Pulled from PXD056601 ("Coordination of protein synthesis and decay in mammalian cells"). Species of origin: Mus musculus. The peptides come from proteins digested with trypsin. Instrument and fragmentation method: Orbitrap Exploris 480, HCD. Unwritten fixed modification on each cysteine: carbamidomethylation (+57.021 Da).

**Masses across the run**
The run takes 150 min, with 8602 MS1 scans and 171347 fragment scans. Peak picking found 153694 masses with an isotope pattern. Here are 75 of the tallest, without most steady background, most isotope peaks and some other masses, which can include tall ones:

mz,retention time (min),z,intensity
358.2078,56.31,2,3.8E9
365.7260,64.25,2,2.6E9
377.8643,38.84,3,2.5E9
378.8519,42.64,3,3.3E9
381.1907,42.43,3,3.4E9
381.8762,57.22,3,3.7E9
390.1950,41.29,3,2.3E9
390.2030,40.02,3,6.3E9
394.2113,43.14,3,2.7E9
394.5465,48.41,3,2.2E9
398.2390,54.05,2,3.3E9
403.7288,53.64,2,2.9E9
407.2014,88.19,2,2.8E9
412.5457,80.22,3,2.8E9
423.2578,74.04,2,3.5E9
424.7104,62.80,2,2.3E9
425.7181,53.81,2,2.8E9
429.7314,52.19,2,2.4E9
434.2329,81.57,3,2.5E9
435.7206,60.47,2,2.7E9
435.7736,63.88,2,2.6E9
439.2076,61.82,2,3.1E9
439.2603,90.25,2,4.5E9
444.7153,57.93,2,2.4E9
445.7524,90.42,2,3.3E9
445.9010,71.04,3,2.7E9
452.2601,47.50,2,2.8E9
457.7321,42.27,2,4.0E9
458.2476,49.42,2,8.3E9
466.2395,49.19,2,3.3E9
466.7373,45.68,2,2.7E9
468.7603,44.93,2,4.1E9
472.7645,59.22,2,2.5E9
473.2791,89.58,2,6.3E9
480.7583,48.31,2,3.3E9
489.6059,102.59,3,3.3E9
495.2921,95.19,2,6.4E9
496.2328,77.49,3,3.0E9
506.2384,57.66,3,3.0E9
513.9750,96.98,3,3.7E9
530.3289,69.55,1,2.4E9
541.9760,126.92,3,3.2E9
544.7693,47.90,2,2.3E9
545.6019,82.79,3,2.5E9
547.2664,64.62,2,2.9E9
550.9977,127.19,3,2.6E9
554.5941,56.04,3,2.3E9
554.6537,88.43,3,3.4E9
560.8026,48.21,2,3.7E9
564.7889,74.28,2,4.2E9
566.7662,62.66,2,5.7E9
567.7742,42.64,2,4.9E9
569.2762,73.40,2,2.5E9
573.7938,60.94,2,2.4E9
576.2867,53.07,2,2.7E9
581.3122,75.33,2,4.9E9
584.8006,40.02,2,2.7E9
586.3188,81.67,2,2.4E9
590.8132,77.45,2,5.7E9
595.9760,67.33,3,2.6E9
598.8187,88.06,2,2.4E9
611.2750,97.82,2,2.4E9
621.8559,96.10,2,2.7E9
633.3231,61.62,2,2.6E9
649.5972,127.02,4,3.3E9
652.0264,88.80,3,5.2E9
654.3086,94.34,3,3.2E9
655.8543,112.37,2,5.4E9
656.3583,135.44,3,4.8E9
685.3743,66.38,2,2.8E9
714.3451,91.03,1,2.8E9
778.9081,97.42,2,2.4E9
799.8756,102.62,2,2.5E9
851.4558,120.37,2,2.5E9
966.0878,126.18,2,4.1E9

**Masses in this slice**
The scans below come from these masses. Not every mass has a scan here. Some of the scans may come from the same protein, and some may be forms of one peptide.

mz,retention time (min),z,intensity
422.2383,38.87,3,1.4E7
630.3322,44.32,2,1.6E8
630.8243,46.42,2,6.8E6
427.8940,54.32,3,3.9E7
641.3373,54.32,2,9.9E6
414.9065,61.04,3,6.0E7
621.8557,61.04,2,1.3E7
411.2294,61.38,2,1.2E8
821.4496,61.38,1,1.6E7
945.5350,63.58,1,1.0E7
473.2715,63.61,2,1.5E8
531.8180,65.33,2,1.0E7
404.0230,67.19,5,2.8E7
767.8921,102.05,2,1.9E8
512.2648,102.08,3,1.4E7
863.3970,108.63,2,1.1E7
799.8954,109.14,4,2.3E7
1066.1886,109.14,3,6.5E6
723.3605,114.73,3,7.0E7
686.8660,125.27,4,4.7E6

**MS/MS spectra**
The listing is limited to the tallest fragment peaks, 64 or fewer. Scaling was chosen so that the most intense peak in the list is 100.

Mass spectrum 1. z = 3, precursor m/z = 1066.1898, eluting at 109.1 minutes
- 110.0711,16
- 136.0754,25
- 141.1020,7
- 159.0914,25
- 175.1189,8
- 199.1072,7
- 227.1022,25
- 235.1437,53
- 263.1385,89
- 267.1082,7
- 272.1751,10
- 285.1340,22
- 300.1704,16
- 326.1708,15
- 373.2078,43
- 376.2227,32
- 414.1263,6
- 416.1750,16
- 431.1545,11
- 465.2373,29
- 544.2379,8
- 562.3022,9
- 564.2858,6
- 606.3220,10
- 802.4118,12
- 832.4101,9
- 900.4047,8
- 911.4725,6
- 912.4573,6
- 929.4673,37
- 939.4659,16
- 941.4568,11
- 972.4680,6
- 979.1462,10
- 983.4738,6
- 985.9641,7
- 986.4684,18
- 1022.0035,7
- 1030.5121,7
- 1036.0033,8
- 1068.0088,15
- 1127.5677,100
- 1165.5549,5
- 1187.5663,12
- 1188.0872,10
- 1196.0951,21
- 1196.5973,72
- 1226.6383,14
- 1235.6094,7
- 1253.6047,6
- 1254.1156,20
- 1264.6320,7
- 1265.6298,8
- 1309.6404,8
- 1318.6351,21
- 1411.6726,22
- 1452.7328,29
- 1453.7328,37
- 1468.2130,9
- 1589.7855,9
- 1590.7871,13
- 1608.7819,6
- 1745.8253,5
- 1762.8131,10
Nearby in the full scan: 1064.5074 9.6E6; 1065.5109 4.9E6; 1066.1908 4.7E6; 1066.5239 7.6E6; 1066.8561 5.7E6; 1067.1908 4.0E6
Proposed peptides: {"VYLWEDPNSKLFDHPEVPTPPESASVSR": "very strong, 99%"}
Protein: Fatty acid synthase (Fasn, P19096)
Fragment matches: 110.07 imm H | 136.08 imm Y | 159.09 imm W | 175.12 y1 | 199.11 internal-PT | 227.10 internal-PE | 235.14 a2 | 263.14 b2 | 272.18 internal-LW-CO | 300.17 internal-LW | 326.17 internal-PEV | 376.22 b3 | 431.15 internal-WED | 465.24 y9^2 | 544.24 internal-LWED | 562.30 b4 | 564.29 y11^2 | 606.32 y6 | 832.41 y8 | 929.47 y9 | 985.96 b16^2 | 1030.51 y10 | 1127.57 y11 | 1196.10 y22^2 | 1226.64 y12 | 1253.60 y23^2 | 1452.73 y14 | 1453.73 y14+i | 1468.21 b26^2 | 1589.79 y15 | 1590.79 y15+i

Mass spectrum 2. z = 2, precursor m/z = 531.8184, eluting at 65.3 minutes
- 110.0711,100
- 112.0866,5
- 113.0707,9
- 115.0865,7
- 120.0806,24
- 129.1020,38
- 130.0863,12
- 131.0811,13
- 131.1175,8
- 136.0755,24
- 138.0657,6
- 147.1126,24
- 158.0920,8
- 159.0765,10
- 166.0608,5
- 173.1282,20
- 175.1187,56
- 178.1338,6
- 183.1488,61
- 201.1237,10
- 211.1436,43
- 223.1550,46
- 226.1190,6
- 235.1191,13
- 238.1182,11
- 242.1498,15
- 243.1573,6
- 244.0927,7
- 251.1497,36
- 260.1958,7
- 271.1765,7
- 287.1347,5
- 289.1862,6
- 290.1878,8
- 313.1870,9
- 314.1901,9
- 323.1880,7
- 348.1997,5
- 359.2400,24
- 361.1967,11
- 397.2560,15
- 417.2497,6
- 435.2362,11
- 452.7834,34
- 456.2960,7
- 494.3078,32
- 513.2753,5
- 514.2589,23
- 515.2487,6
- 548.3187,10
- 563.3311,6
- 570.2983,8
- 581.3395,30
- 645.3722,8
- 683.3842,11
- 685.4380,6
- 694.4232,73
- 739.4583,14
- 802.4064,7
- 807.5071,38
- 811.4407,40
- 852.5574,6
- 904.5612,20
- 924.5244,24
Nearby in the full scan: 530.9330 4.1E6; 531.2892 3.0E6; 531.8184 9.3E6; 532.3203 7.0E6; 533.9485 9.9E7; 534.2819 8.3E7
Proposed peptides: {"GTPLISPHIK": "very strong, 99%"}
Protein: Fatty acid synthase (Fasn, P19096)
Fragment matches: 110.07 imm H | 129.10 y1-H2O | 130.09 y1-NH3 | 131.08 a2 | 147.11 y1 | 159.08 b2 | 238.12 b3-H2O | 260.20 y2 | 348.20 internal-PHI | 397.26 y3 | 435.24 internal-ISPH | 452.78 y8^2 | 494.31 y4 | 563.33 y5-H2O | 581.34 y5 | 645.37 internal-PLISPH | 694.42 y6 | 807.51 y7 | 904.56 y8

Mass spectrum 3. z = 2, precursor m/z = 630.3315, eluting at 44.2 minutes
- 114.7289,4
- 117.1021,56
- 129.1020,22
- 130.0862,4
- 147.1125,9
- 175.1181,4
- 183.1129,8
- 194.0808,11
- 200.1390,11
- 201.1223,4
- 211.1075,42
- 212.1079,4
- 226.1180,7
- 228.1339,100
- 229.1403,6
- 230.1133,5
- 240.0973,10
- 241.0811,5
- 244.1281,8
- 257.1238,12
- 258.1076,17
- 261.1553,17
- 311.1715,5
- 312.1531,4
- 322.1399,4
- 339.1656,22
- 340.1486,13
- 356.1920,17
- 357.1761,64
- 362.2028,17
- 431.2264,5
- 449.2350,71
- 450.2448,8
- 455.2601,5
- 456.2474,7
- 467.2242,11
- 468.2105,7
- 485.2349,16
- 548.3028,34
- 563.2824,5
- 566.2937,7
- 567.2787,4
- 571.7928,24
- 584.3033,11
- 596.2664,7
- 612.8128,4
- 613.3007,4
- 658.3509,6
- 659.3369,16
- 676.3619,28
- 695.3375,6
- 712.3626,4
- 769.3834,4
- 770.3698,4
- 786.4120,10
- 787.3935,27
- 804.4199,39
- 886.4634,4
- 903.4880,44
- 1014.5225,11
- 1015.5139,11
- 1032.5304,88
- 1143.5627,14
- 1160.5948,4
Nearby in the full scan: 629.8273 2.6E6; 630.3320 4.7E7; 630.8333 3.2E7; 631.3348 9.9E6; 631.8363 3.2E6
Proposed peptides: {"VQEVQQVSTNK": "very strong, 99%"}
Protein: Fatty acid synthase (Fasn, P19096)
Fragment matches: 129.10 y1-H2O | 130.09 y1-NH3 | 147.11 y1 | 200.14 a2 | 211.11 b2-NH3 | 228.13 b2 | 230.11 internal-QE-CO | 240.10 internal-QE-H2O | 244.13 y2-NH3 | 257.12 internal-QQ | 258.11 internal-QE | 261.16 y2 | 339.17 b3-H2O | 340.15 b3-NH3 | 356.19 internal-VQQ | 357.18 b3 | 362.20 y3 | 431.23 y4-H2O | 449.24 y4 | 455.26 internal-VQQV | 456.25 b4 | 485.23 internal-QEVQ | 548.30 y5 | 566.29 b5-H2O | 567.28 b5-NH3 | 571.79 y10-H2O^2 | 584.30 b5 | 658.35 y6-H2O | 659.34 y6-NH3 | 676.36 y6 | 695.34 b6-NH3 | 712.36 b6 | 786.41 y7-H2O | 787.39 y7-NH3 | 804.42 y7 | 886.46 y8-NH3 | 903.49 y8 | 1014.52 y9-H2O | 1032.53 y9 | 1143.56 y10-NH3 | 1160.59 y10

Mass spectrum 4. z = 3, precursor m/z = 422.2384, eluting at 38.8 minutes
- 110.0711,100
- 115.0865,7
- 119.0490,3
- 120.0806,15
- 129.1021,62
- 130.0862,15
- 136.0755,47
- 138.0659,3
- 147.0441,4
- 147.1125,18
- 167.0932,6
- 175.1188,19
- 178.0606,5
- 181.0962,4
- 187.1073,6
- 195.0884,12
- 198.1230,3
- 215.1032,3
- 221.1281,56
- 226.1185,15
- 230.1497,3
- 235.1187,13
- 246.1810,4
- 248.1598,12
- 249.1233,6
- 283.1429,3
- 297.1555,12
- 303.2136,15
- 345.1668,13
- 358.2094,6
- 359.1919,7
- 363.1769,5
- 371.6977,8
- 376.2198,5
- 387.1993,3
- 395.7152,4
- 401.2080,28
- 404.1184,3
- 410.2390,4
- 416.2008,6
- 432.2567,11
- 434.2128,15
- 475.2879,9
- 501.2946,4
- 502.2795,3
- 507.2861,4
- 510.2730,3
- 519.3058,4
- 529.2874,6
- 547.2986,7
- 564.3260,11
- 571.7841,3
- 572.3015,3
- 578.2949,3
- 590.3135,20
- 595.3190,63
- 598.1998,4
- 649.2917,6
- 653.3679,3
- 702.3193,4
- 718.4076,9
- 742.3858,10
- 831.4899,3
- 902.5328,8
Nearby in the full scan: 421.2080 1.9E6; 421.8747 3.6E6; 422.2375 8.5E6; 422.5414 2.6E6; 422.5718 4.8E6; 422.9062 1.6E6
Proposed peptides: {"HPQALKDVQTK": "very strong, 99%"}
Protein: Fatty acid synthase (Fasn, P19096)
Fragment matches: 110.07 imm H | 129.10 y1-H2O | 130.09 y1-NH3 | 147.11 y1 | 230.15 y2-H2O | 235.12 b2 | 248.16 y2 | 297.16 internal-PQA | 345.17 b3-H2O | 358.21 y3-H2O | 359.19 y3-NH3 | 363.18 b3 | 376.22 y3 | 387.20 b7-NH3^2 | 395.72 b7^2 | 410.24 internal-PQAL | 416.20 b4-H2O | 434.21 b4 | 475.29 y4 | 507.29 y9-NH3^2 | 519.31 a5 | 529.29 b5-H2O | 547.30 b5 | 564.33 y10^2 | 572.30 y5-H2O | 590.31 y5 | 718.41 y6 | 831.49 y7 | 902.53 y8

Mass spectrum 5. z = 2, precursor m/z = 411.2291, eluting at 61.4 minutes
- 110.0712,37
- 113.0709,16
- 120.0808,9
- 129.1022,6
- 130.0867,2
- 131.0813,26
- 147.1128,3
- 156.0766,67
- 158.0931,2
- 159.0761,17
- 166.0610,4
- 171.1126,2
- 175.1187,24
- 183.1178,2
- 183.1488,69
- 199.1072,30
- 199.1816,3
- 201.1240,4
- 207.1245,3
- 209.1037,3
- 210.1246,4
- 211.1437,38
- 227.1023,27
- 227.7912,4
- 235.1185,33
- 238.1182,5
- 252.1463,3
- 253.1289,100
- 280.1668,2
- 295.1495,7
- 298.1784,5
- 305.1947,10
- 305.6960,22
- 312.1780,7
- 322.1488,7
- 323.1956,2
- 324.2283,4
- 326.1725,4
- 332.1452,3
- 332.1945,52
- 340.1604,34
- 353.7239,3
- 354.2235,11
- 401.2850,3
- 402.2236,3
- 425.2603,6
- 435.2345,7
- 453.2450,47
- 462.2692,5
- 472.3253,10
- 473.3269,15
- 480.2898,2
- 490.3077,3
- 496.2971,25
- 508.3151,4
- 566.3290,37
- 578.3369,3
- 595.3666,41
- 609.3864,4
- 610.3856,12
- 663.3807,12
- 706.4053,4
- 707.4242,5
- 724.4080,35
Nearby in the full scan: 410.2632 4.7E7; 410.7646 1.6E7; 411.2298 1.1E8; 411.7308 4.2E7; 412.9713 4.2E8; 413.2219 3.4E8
Against scan 2, the neutral mass is about 241.18 Da lighter. The peaks in common include that scan's b2. Shifted by that mass: that scan's y3 to 156.08 (y1 here), y4 to 253.13 (y2 here), y5 to 340.16 (y3 here), y6 to 453.25 (y4 here), y7 to 566.33 (y5 here).
Proposed peptides: {"GTPLISPH": "very strong, 99%"}
Protein: Fatty acid synthase (Fasn, P19096)
Fragment matches: 110.07 imm H | 131.08 a2 | 156.08 y1 | 159.08 b2 | 171.11 internal-TP-CO | 183.15 internal-PL-CO | 199.11 internal-TP | 201.12 internal-IS | 211.14 internal-PL | 235.12 y2-H2O | 238.12 b3-H2O | 253.13 y2 | 322.15 y3-H2O | 324.23 internal-PLI | 332.19 y6^2 | 340.16 y3 | 402.22 parent-H2O^2 | 435.23 y4-H2O | 453.25 y4 | 508.32 internal-PLISP | 566.33 y5 | 663.38 y6

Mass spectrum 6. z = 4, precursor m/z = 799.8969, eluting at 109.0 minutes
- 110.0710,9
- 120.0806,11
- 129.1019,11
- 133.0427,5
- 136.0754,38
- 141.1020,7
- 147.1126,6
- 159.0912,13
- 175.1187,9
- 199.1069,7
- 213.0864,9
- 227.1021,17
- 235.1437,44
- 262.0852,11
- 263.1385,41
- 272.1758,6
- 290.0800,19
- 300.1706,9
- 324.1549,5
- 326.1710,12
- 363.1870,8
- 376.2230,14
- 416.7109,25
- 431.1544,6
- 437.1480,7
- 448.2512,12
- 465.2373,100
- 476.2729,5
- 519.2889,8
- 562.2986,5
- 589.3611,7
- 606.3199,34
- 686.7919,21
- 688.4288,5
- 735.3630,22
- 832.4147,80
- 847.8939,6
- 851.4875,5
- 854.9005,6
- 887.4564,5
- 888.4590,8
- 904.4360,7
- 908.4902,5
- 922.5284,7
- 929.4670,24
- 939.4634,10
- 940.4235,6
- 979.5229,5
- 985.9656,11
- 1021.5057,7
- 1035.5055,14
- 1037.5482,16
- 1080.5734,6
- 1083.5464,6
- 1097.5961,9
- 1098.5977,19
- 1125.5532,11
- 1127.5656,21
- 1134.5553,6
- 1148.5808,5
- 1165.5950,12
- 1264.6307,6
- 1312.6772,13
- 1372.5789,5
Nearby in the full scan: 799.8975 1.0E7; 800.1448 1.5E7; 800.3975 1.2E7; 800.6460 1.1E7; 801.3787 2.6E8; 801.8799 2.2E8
Same neutral mass as scan 1, in a different charge state and at about the same time. Recurring here: that scan's b4, b16^2, y1, y6, y8, y9, y9^2 and y11.
Proposed peptides: {"VYLWEDPNSKLFDHPEVPTPPESASVSR": "strong, 90%"}
Protein: Fatty acid synthase (Fasn, P19096)
Fragment matches: 110.07 imm H | 120.08 imm F | 136.08 imm Y | 159.09 imm W | 175.12 y1 | 199.11 internal-PT | 213.09 internal-DP | 227.10 internal-PE | 235.14 a2 | 263.14 b2 | 272.18 internal-LW-CO | 300.17 internal-LW | 324.15 internal-PPE | 326.17 internal-PEV | 376.22 b3 | 416.71 y8^2 | 431.15 internal-WED | 448.25 y4 | 465.24 y9^2 | 519.29 y5 | 562.30 b4 | 606.32 y6 | 735.36 y7 | 832.41 y8 | 929.47 y9 | 985.97 b16^2 | 1035.51 b17^2 | 1125.55 b19-H2O^2 | 1127.57 y11 | 1134.56 b19^2

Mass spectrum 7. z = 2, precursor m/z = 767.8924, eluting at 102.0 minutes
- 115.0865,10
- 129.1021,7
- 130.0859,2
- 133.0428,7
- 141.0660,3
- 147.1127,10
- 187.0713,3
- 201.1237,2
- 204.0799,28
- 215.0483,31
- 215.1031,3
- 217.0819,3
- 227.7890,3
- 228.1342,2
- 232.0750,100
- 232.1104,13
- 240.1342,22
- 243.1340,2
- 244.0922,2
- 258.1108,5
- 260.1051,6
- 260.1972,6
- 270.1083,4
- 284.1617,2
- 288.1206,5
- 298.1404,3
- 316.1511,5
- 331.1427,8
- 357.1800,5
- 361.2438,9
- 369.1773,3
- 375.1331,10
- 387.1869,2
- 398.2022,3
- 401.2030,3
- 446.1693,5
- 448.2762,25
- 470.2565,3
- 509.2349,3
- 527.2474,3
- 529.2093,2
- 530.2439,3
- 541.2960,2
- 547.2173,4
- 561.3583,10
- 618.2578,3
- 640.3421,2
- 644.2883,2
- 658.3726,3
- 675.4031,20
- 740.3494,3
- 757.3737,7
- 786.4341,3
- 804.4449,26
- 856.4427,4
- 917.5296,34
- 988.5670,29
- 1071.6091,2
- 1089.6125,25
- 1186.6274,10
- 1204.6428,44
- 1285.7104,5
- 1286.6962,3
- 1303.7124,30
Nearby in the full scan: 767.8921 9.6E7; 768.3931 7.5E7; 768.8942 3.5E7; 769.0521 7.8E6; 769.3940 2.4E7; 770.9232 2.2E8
Proposed peptides: {"ACVDTALENLSTLK": "very strong, 99%"}
Protein: Fatty acid synthase (Fasn, P19096)
Fragment matches: 129.10 y1-H2O | 130.09 y1-NH3 | 133.04 imm C(cam) | 147.11 y1 | 201.12 internal-LS | 204.08 a2 | 215.10 internal-VD | 217.08 internal-DT | 228.13 internal-NL | 232.08 b2 | 232.11 internal-CV-CO | 243.13 internal-LE | 244.09 internal-EN | 260.11 internal-CV | 260.20 y2 | 270.11 internal-DTA-H2O | 288.12 internal-DTA | 298.14 internal-VDT-H2O | 316.15 internal-VDT | 331.14 b3 | 361.24 y3 | 375.13 internal-CVD | 387.19 internal-VDTA | 401.20 internal-DTAL | 446.17 b4 | 448.28 y4 | 529.21 b5-H2O | 547.22 b5 | 561.36 y5 | 618.26 b6 | 658.37 y6-NH3 | 675.40 y6 | 786.43 y7-H2O | 804.44 y7 | 917.53 y8 | 988.57 y9 | 1071.61 y10-H2O | 1089.61 y10 | 1186.63 y11-H2O | 1204.64 y11 | 1285.71 y12-H2O | 1303.71 y12

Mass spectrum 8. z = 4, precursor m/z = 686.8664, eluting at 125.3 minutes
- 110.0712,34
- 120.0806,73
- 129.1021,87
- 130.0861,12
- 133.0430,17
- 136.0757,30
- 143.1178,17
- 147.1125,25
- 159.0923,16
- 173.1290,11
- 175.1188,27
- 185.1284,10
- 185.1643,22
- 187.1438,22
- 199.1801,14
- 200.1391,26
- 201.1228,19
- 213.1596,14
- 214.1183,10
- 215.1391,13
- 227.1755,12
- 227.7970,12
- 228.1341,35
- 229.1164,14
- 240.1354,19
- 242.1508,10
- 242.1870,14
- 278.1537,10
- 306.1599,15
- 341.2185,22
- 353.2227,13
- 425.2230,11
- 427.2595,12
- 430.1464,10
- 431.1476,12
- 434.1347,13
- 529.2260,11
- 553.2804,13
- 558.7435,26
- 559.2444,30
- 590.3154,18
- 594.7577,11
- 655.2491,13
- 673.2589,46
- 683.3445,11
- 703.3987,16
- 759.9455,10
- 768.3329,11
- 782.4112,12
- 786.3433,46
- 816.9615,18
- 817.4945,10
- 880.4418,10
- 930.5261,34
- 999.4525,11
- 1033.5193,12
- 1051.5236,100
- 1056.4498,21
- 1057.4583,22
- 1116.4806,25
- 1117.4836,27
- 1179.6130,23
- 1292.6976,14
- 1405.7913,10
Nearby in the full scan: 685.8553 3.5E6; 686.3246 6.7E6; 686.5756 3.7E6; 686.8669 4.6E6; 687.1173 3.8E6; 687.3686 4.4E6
Proposed peptides: {"SGECPAALVGGINLLLKPNTSVQFMK": "very strong, 99%"}
Protein: Fatty acid synthase (Fasn, P19096)
Fragment matches: 120.08 imm F | 129.10 y1-H2O | 130.09 y1-NH3 | 133.04 imm C(cam) | 147.11 y1 | 185.13 internal-AL | 185.16 internal-LV-CO | 199.18 internal-LL-CO | 200.14 internal-IN-CO | 213.16 internal-LV | 214.12 internal-VGG | 227.18 internal-LL | 228.13 internal-IN | 240.14 internal-PAA | 242.19 internal-LK | 278.15 y2 | 341.22 internal-INL | 425.22 y3 | 434.13 b4 | 553.28 y4 | 590.32 y10^2 | 655.25 b7-H2O | 673.26 b7 | 703.40 y12^2 | 759.95 y13^2 | 768.33 b8-H2O | 786.34 b8 | 816.96 y14^2 | 930.53 y17^2 | 999.45 b11 | 1033.52 y9-H2O | 1051.52 y9 | 1179.61 y10 | 1292.70 y11 | 1405.79 y12

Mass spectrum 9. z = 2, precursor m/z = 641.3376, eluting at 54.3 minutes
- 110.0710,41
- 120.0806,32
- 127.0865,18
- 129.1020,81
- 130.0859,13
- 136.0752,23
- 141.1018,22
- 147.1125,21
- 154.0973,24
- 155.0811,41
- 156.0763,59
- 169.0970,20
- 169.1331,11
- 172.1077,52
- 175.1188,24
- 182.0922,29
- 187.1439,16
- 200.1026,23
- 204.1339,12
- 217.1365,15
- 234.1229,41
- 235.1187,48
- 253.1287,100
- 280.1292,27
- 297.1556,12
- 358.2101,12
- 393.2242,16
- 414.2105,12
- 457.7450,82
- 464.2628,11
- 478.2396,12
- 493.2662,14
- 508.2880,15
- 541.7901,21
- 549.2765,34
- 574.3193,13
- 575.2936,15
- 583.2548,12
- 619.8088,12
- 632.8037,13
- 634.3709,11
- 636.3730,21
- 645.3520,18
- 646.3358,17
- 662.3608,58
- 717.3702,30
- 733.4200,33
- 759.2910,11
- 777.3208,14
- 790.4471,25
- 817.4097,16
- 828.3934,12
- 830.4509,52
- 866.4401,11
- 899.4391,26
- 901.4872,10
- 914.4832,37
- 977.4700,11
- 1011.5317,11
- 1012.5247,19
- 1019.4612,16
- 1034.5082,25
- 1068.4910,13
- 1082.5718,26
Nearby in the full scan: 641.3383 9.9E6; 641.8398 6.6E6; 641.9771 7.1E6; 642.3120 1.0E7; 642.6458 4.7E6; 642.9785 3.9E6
Proposed peptides: {"QAPAPTAHAALPH": "very strong, 99%"}
Protein: Fatty acid synthase (Fasn, P19096)
Fragment matches: 110.07 imm H | 141.10 internal-AP-CO | 156.08 y1 | 169.10 internal-AP | 172.11 a2 | 182.09 b2-H2O | 200.10 b2 | 235.12 y2-H2O | 253.13 y2 | 280.13 b3-NH3 | 297.16 b3 | 393.22 internal-HAAL | 414.21 b9-H2O^2 | 457.75 y9^2 | 478.24 internal-PTAHA | 493.27 y10^2 | 508.29 y5 | 541.79 y11^2 | 549.28 internal-PTAHAA | 575.29 internal-PAPTAH | 645.35 y6 | 828.39 b9-NH3 | 899.44 b10-NH3 | 914.48 y9 | 1011.53 b11-H2O | 1012.52 b11-NH3 | 1082.57 y11

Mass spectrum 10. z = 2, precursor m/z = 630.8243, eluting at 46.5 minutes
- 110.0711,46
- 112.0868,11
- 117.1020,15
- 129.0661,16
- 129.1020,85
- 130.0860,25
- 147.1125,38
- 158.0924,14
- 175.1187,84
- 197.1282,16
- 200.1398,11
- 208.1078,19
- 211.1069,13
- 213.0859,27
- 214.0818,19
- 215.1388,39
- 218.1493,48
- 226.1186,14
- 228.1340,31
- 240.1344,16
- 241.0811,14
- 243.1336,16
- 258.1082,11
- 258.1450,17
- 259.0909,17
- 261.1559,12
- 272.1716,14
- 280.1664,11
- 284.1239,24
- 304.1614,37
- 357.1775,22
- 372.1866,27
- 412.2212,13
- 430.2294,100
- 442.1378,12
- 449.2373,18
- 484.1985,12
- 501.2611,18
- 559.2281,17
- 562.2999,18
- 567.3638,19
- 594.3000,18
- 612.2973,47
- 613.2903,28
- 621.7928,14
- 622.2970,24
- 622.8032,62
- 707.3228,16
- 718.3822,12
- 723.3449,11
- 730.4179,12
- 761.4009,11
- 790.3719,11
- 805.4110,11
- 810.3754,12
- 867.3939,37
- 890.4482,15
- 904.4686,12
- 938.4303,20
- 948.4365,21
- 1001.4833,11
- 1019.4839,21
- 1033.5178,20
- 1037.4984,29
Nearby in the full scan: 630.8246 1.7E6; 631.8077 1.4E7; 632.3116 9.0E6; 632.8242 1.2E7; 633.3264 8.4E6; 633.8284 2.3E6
Relative to scan 3, this peptide measures about 0.99 Da heavier. Recurring here: scan 3's b2, b3, y1, y2 and y4. Moved by the same mass: that scan's y7 to 805.41, y8 to 904.47, y9 to 1033.52.
Proposed peptides: {"VQEVQ(deam)QVSTNK": "weak, 55%", "VQEVQQ(deam)VSTNK": "very weak, 30%"}
Positional isomers that this scan does not fully resolve.
Protein: Fatty acid synthase (Fasn, P19096)
Fragment matches (first sequence): 129.10 y1-H2O | 130.09 y1-NH3 | 147.11 y1 | 200.14 a2 | 211.11 b2-NH3 | 228.13 b2 | 261.16 y2 | 357.18 b3 | 449.24 y4 | 805.41 y7 | 904.47 y8 | 1033.52 y9

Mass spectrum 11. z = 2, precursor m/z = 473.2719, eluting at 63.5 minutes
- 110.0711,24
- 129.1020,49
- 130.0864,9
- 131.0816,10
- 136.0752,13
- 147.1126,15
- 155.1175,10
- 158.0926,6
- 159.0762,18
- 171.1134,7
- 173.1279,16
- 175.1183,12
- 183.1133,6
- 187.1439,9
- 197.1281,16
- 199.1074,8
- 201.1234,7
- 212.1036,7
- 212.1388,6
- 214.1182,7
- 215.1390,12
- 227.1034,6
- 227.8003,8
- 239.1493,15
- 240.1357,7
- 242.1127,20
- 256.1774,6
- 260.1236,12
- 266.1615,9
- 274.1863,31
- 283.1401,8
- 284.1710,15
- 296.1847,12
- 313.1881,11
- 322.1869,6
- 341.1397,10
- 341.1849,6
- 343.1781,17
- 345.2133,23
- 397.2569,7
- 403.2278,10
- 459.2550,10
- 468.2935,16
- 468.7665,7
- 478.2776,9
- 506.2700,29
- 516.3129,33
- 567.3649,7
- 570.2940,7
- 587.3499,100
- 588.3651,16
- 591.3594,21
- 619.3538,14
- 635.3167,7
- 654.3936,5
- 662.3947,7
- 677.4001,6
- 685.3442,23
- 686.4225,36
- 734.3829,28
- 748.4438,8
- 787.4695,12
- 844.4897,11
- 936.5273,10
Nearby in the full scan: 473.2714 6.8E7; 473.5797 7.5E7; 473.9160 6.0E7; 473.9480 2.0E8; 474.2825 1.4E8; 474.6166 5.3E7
Proposed peptides: {"TGTVALEVR": "very strong, 99%"}
Protein: Fatty acid synthase (Fasn, P19096)
Fragment matches: 131.08 a2 | 158.09 y1-NH3 | 159.08 b2 | 175.12 y1 | 242.11 b3-H2O | 260.12 b3 | 274.19 y2 | 341.18 b4-H2O | 403.23 y3 | 516.31 y4 | 587.35 y5 | 686.42 y6 | 787.47 y7 | 844.49 y8
Likely co-fragmented peptide: VRYSLDPENPTK [z=3] - 147.11 y1 | 256.18 b2 | 345.21 y3 | 459.26 y4 | 506.27 b4 | 619.35 b5 | 734.38 b6

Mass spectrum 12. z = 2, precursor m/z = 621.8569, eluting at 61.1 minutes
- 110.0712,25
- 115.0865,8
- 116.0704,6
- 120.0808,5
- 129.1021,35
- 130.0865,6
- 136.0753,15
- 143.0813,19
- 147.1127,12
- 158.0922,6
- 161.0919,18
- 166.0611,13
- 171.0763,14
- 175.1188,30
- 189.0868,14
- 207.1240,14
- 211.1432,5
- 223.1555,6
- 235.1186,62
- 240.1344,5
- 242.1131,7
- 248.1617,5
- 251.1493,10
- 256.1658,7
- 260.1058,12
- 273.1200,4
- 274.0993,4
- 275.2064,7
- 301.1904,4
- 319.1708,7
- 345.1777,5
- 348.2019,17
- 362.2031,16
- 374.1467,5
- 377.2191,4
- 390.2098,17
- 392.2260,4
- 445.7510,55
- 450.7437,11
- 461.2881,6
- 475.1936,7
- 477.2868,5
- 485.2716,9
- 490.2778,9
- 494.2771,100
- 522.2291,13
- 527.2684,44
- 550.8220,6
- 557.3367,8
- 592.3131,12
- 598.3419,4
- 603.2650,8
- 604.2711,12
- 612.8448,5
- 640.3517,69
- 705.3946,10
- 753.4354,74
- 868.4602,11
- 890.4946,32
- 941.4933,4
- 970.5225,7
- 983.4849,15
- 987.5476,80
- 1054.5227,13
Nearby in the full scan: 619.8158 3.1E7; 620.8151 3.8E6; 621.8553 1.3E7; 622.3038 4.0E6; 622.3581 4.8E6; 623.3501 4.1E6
Proposed peptides: {"AALPHLLHASGR": "very strong, 99%"}
Protein: Fatty acid synthase (Fasn, P19096)
Fragment matches: 110.07 imm H | 115.09 a2 | 143.08 b2 | 158.09 y1-NH3 | 175.12 y1 | 207.12 internal-PH-CO | 211.14 internal-LP | 223.16 internal-HL-CO | 235.12 internal-PH | 251.15 internal-HL | 256.17 b3 | 319.17 y3 | 348.20 internal-LPH | 377.22 y7^2 | 390.21 y4 | 445.75 y8^2 | 461.29 internal-LPHL | 485.27 y9-H2O^2 | 490.28 b5 | 494.28 y9^2 | 527.27 y5 | 550.82 y10^2 | 598.34 internal-PHLLH | 612.84 parent-H2O^2 | 640.35 y6 | 753.44 y7 | 890.49 y8 | 970.52 y9-NH3 | 987.55 y9

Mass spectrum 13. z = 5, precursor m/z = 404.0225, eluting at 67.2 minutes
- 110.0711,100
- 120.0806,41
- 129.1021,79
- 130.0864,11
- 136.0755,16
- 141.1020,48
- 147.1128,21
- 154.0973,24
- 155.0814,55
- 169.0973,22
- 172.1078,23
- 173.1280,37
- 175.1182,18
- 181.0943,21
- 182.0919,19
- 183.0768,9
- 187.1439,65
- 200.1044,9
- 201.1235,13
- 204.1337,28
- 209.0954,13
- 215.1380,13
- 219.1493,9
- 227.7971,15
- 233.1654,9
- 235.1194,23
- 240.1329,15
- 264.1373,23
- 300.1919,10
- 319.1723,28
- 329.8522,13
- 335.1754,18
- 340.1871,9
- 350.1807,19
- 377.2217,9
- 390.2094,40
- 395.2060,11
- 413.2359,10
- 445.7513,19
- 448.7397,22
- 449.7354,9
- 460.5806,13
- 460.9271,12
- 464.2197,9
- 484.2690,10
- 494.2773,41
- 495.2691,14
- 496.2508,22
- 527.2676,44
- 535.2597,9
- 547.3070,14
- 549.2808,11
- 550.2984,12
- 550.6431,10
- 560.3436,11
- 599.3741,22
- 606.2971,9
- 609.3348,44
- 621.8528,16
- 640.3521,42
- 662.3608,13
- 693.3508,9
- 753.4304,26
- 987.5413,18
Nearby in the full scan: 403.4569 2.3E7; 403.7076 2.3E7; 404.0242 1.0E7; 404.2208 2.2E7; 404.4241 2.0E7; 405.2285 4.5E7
Relative to scan 12, this peptide measures about 773.38 Da heavier. Recurring here: that scan's y4, y5, y6, y7, y7^2, y8^2, y9 and y9^2.
Proposed peptides: {"QAPAPTAHAALPHLLHASGR": "very strong, 99%"}
Protein: Fatty acid synthase (Fasn, P19096)
Fragment matches: 110.07 imm H | 172.11 a2 | 175.12 y1 | 182.09 b2-H2O | 183.08 b2-NH3 | 200.10 b2 | 240.13 internal-APA | 264.14 y5^2 | 319.17 y3 | 329.85 y9^3 | 350.18 b4-H2O | 377.22 y7^2 | 390.21 y4 | 445.75 y8^2 | 449.74 b10-H2O^2 | 484.27 y14^3 | 494.28 y9^2 | 527.27 y5 | 549.28 internal-PTAHAA | 550.30 y16^3 | 621.85 y12^2 | 640.35 y6 | 753.43 y7 | 987.54 y9

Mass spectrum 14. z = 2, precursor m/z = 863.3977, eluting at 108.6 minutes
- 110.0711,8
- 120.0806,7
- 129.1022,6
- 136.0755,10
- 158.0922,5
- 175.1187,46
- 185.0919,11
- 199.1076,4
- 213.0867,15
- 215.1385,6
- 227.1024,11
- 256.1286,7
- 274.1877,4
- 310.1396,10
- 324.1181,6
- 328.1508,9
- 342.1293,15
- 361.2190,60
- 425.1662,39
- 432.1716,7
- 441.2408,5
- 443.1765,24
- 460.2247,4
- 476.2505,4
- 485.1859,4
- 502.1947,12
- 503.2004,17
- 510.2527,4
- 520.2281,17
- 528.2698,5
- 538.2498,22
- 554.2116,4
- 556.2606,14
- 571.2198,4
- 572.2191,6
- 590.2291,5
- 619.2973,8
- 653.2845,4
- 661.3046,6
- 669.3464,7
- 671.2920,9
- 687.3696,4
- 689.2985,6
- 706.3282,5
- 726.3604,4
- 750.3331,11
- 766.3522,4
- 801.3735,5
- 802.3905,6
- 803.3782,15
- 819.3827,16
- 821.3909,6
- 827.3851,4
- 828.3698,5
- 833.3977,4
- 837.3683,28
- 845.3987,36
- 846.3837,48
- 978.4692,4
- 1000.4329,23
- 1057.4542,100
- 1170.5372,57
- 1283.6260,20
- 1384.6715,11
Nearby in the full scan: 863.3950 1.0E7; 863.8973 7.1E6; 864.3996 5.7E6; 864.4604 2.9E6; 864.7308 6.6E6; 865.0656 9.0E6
Proposed peptides: {"DPETLLGYSMVGCQR": "very strong, 99%"}
Protein: Fatty acid synthase (Fasn, P19096)
Fragment matches: 136.08 imm Y | 158.09 y1-NH3 | 175.12 y1 | 185.09 a2 | 199.11 internal-PE-CO | 213.09 b2 | 215.14 internal-TL | 227.10 internal-PE | 310.14 internal-PET-H2O | 324.12 b3-H2O | 328.15 internal-PET | 342.13 b3 | 425.17 b4-H2O | 443.18 b4 | 503.20 y4-NH3 | 520.23 y4 | 528.27 a5 | 538.25 b5-H2O | 556.26 b5 | 619.30 y5 | 669.35 b6 | 726.36 b7 | 750.33 y6 | 837.37 y7 | 1000.43 y8 | 1057.45 y9 | 1170.54 y10 | 1283.63 y11 | 1384.67 y12

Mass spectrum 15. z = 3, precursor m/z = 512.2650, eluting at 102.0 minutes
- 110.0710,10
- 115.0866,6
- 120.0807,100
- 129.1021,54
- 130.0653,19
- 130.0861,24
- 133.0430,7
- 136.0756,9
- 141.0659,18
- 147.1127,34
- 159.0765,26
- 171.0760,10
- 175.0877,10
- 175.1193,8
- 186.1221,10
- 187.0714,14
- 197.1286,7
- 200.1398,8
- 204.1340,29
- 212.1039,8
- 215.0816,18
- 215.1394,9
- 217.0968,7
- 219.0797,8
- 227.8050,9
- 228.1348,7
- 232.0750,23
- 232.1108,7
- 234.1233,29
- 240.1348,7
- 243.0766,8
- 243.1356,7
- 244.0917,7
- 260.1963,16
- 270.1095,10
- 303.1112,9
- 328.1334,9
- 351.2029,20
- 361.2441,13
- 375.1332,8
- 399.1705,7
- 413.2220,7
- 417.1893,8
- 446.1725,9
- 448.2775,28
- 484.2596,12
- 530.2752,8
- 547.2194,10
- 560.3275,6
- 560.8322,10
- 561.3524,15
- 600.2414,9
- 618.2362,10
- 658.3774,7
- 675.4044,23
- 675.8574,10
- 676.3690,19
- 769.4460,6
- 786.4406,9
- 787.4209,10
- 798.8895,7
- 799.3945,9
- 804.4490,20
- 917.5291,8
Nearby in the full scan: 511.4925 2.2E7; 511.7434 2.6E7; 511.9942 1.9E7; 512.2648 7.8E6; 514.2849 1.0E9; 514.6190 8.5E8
Same neutral mass as scan 7, at another charge and at about the same time. Recurring here: that scan's y1, y2, y3, y4, y5, y6, y7 and y8.
Proposed peptides: {"ACVDTALENLSTLK": "very strong, 99%"}
Protein: Fatty acid synthase (Fasn, P19096)
Fragment matches: 129.10 y1-H2O | 130.09 y1-NH3 | 133.04 imm C(cam) | 147.11 y1 | 232.08 b2 | 260.20 y2 | 361.24 y3 | 375.13 internal-CVD | 446.17 b4 | 448.28 y4 | 547.22 b5 | 561.35 y5 | 600.24 b6-H2O | 658.38 y6-NH3 | 675.40 y6 | 786.44 y7-H2O | 787.42 y7-NH3 | 804.45 y7 | 917.53 y8

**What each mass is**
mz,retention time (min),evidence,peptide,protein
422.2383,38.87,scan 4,HPQALKDVQTK,Fasn
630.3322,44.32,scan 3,VQEVQQVSTNK,Fasn
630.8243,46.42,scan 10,VQEVQ(deam)QVSTNK (site uncertain),Fasn
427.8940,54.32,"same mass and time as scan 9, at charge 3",QAPAPTAHAALPH,Fasn
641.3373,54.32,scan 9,QAPAPTAHAALPH,Fasn
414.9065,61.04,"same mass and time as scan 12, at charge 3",AALPHLLHASGR,Fasn
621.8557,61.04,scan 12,AALPHLLHASGR,Fasn
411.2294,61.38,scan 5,GTPLISPH,Fasn
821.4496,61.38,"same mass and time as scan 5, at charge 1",GTPLISPH,Fasn
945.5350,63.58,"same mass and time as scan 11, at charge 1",TGTVALEVR,Fasn
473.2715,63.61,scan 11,TGTVALEVR,Fasn
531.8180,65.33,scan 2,GTPLISPHIK,Fasn
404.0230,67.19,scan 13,QAPAPTAHAALPHLLHASGR,Fasn
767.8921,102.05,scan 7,ACVDTALENLSTLK,Fasn
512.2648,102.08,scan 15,ACVDTALENLSTLK,Fasn
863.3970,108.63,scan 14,DPETLLGYSMVGCQR,Fasn
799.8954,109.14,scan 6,VYLWEDPNSKLFDHPEVPTPPESASVSR,Fasn
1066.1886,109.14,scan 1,VYLWEDPNSKLFDHPEVPTPPESASVSR,Fasn
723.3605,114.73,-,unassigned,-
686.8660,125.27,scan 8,SGECPAALVGGINLLLKPNTSVQFMK,Fasn

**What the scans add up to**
- Scans 1, 2, 3, 4, 5, 6, 7, 8, 9, 10, 11, 12, 13, 14 and 15: 12 peptides of Fatty acid synthase (Fasn, P19096). These scans cover residues 123-137, 177-202, 410-429, 479-489, 826-835, 928-936, 958-985, 1221-1234 and 1271-1281 of its 2504 residues.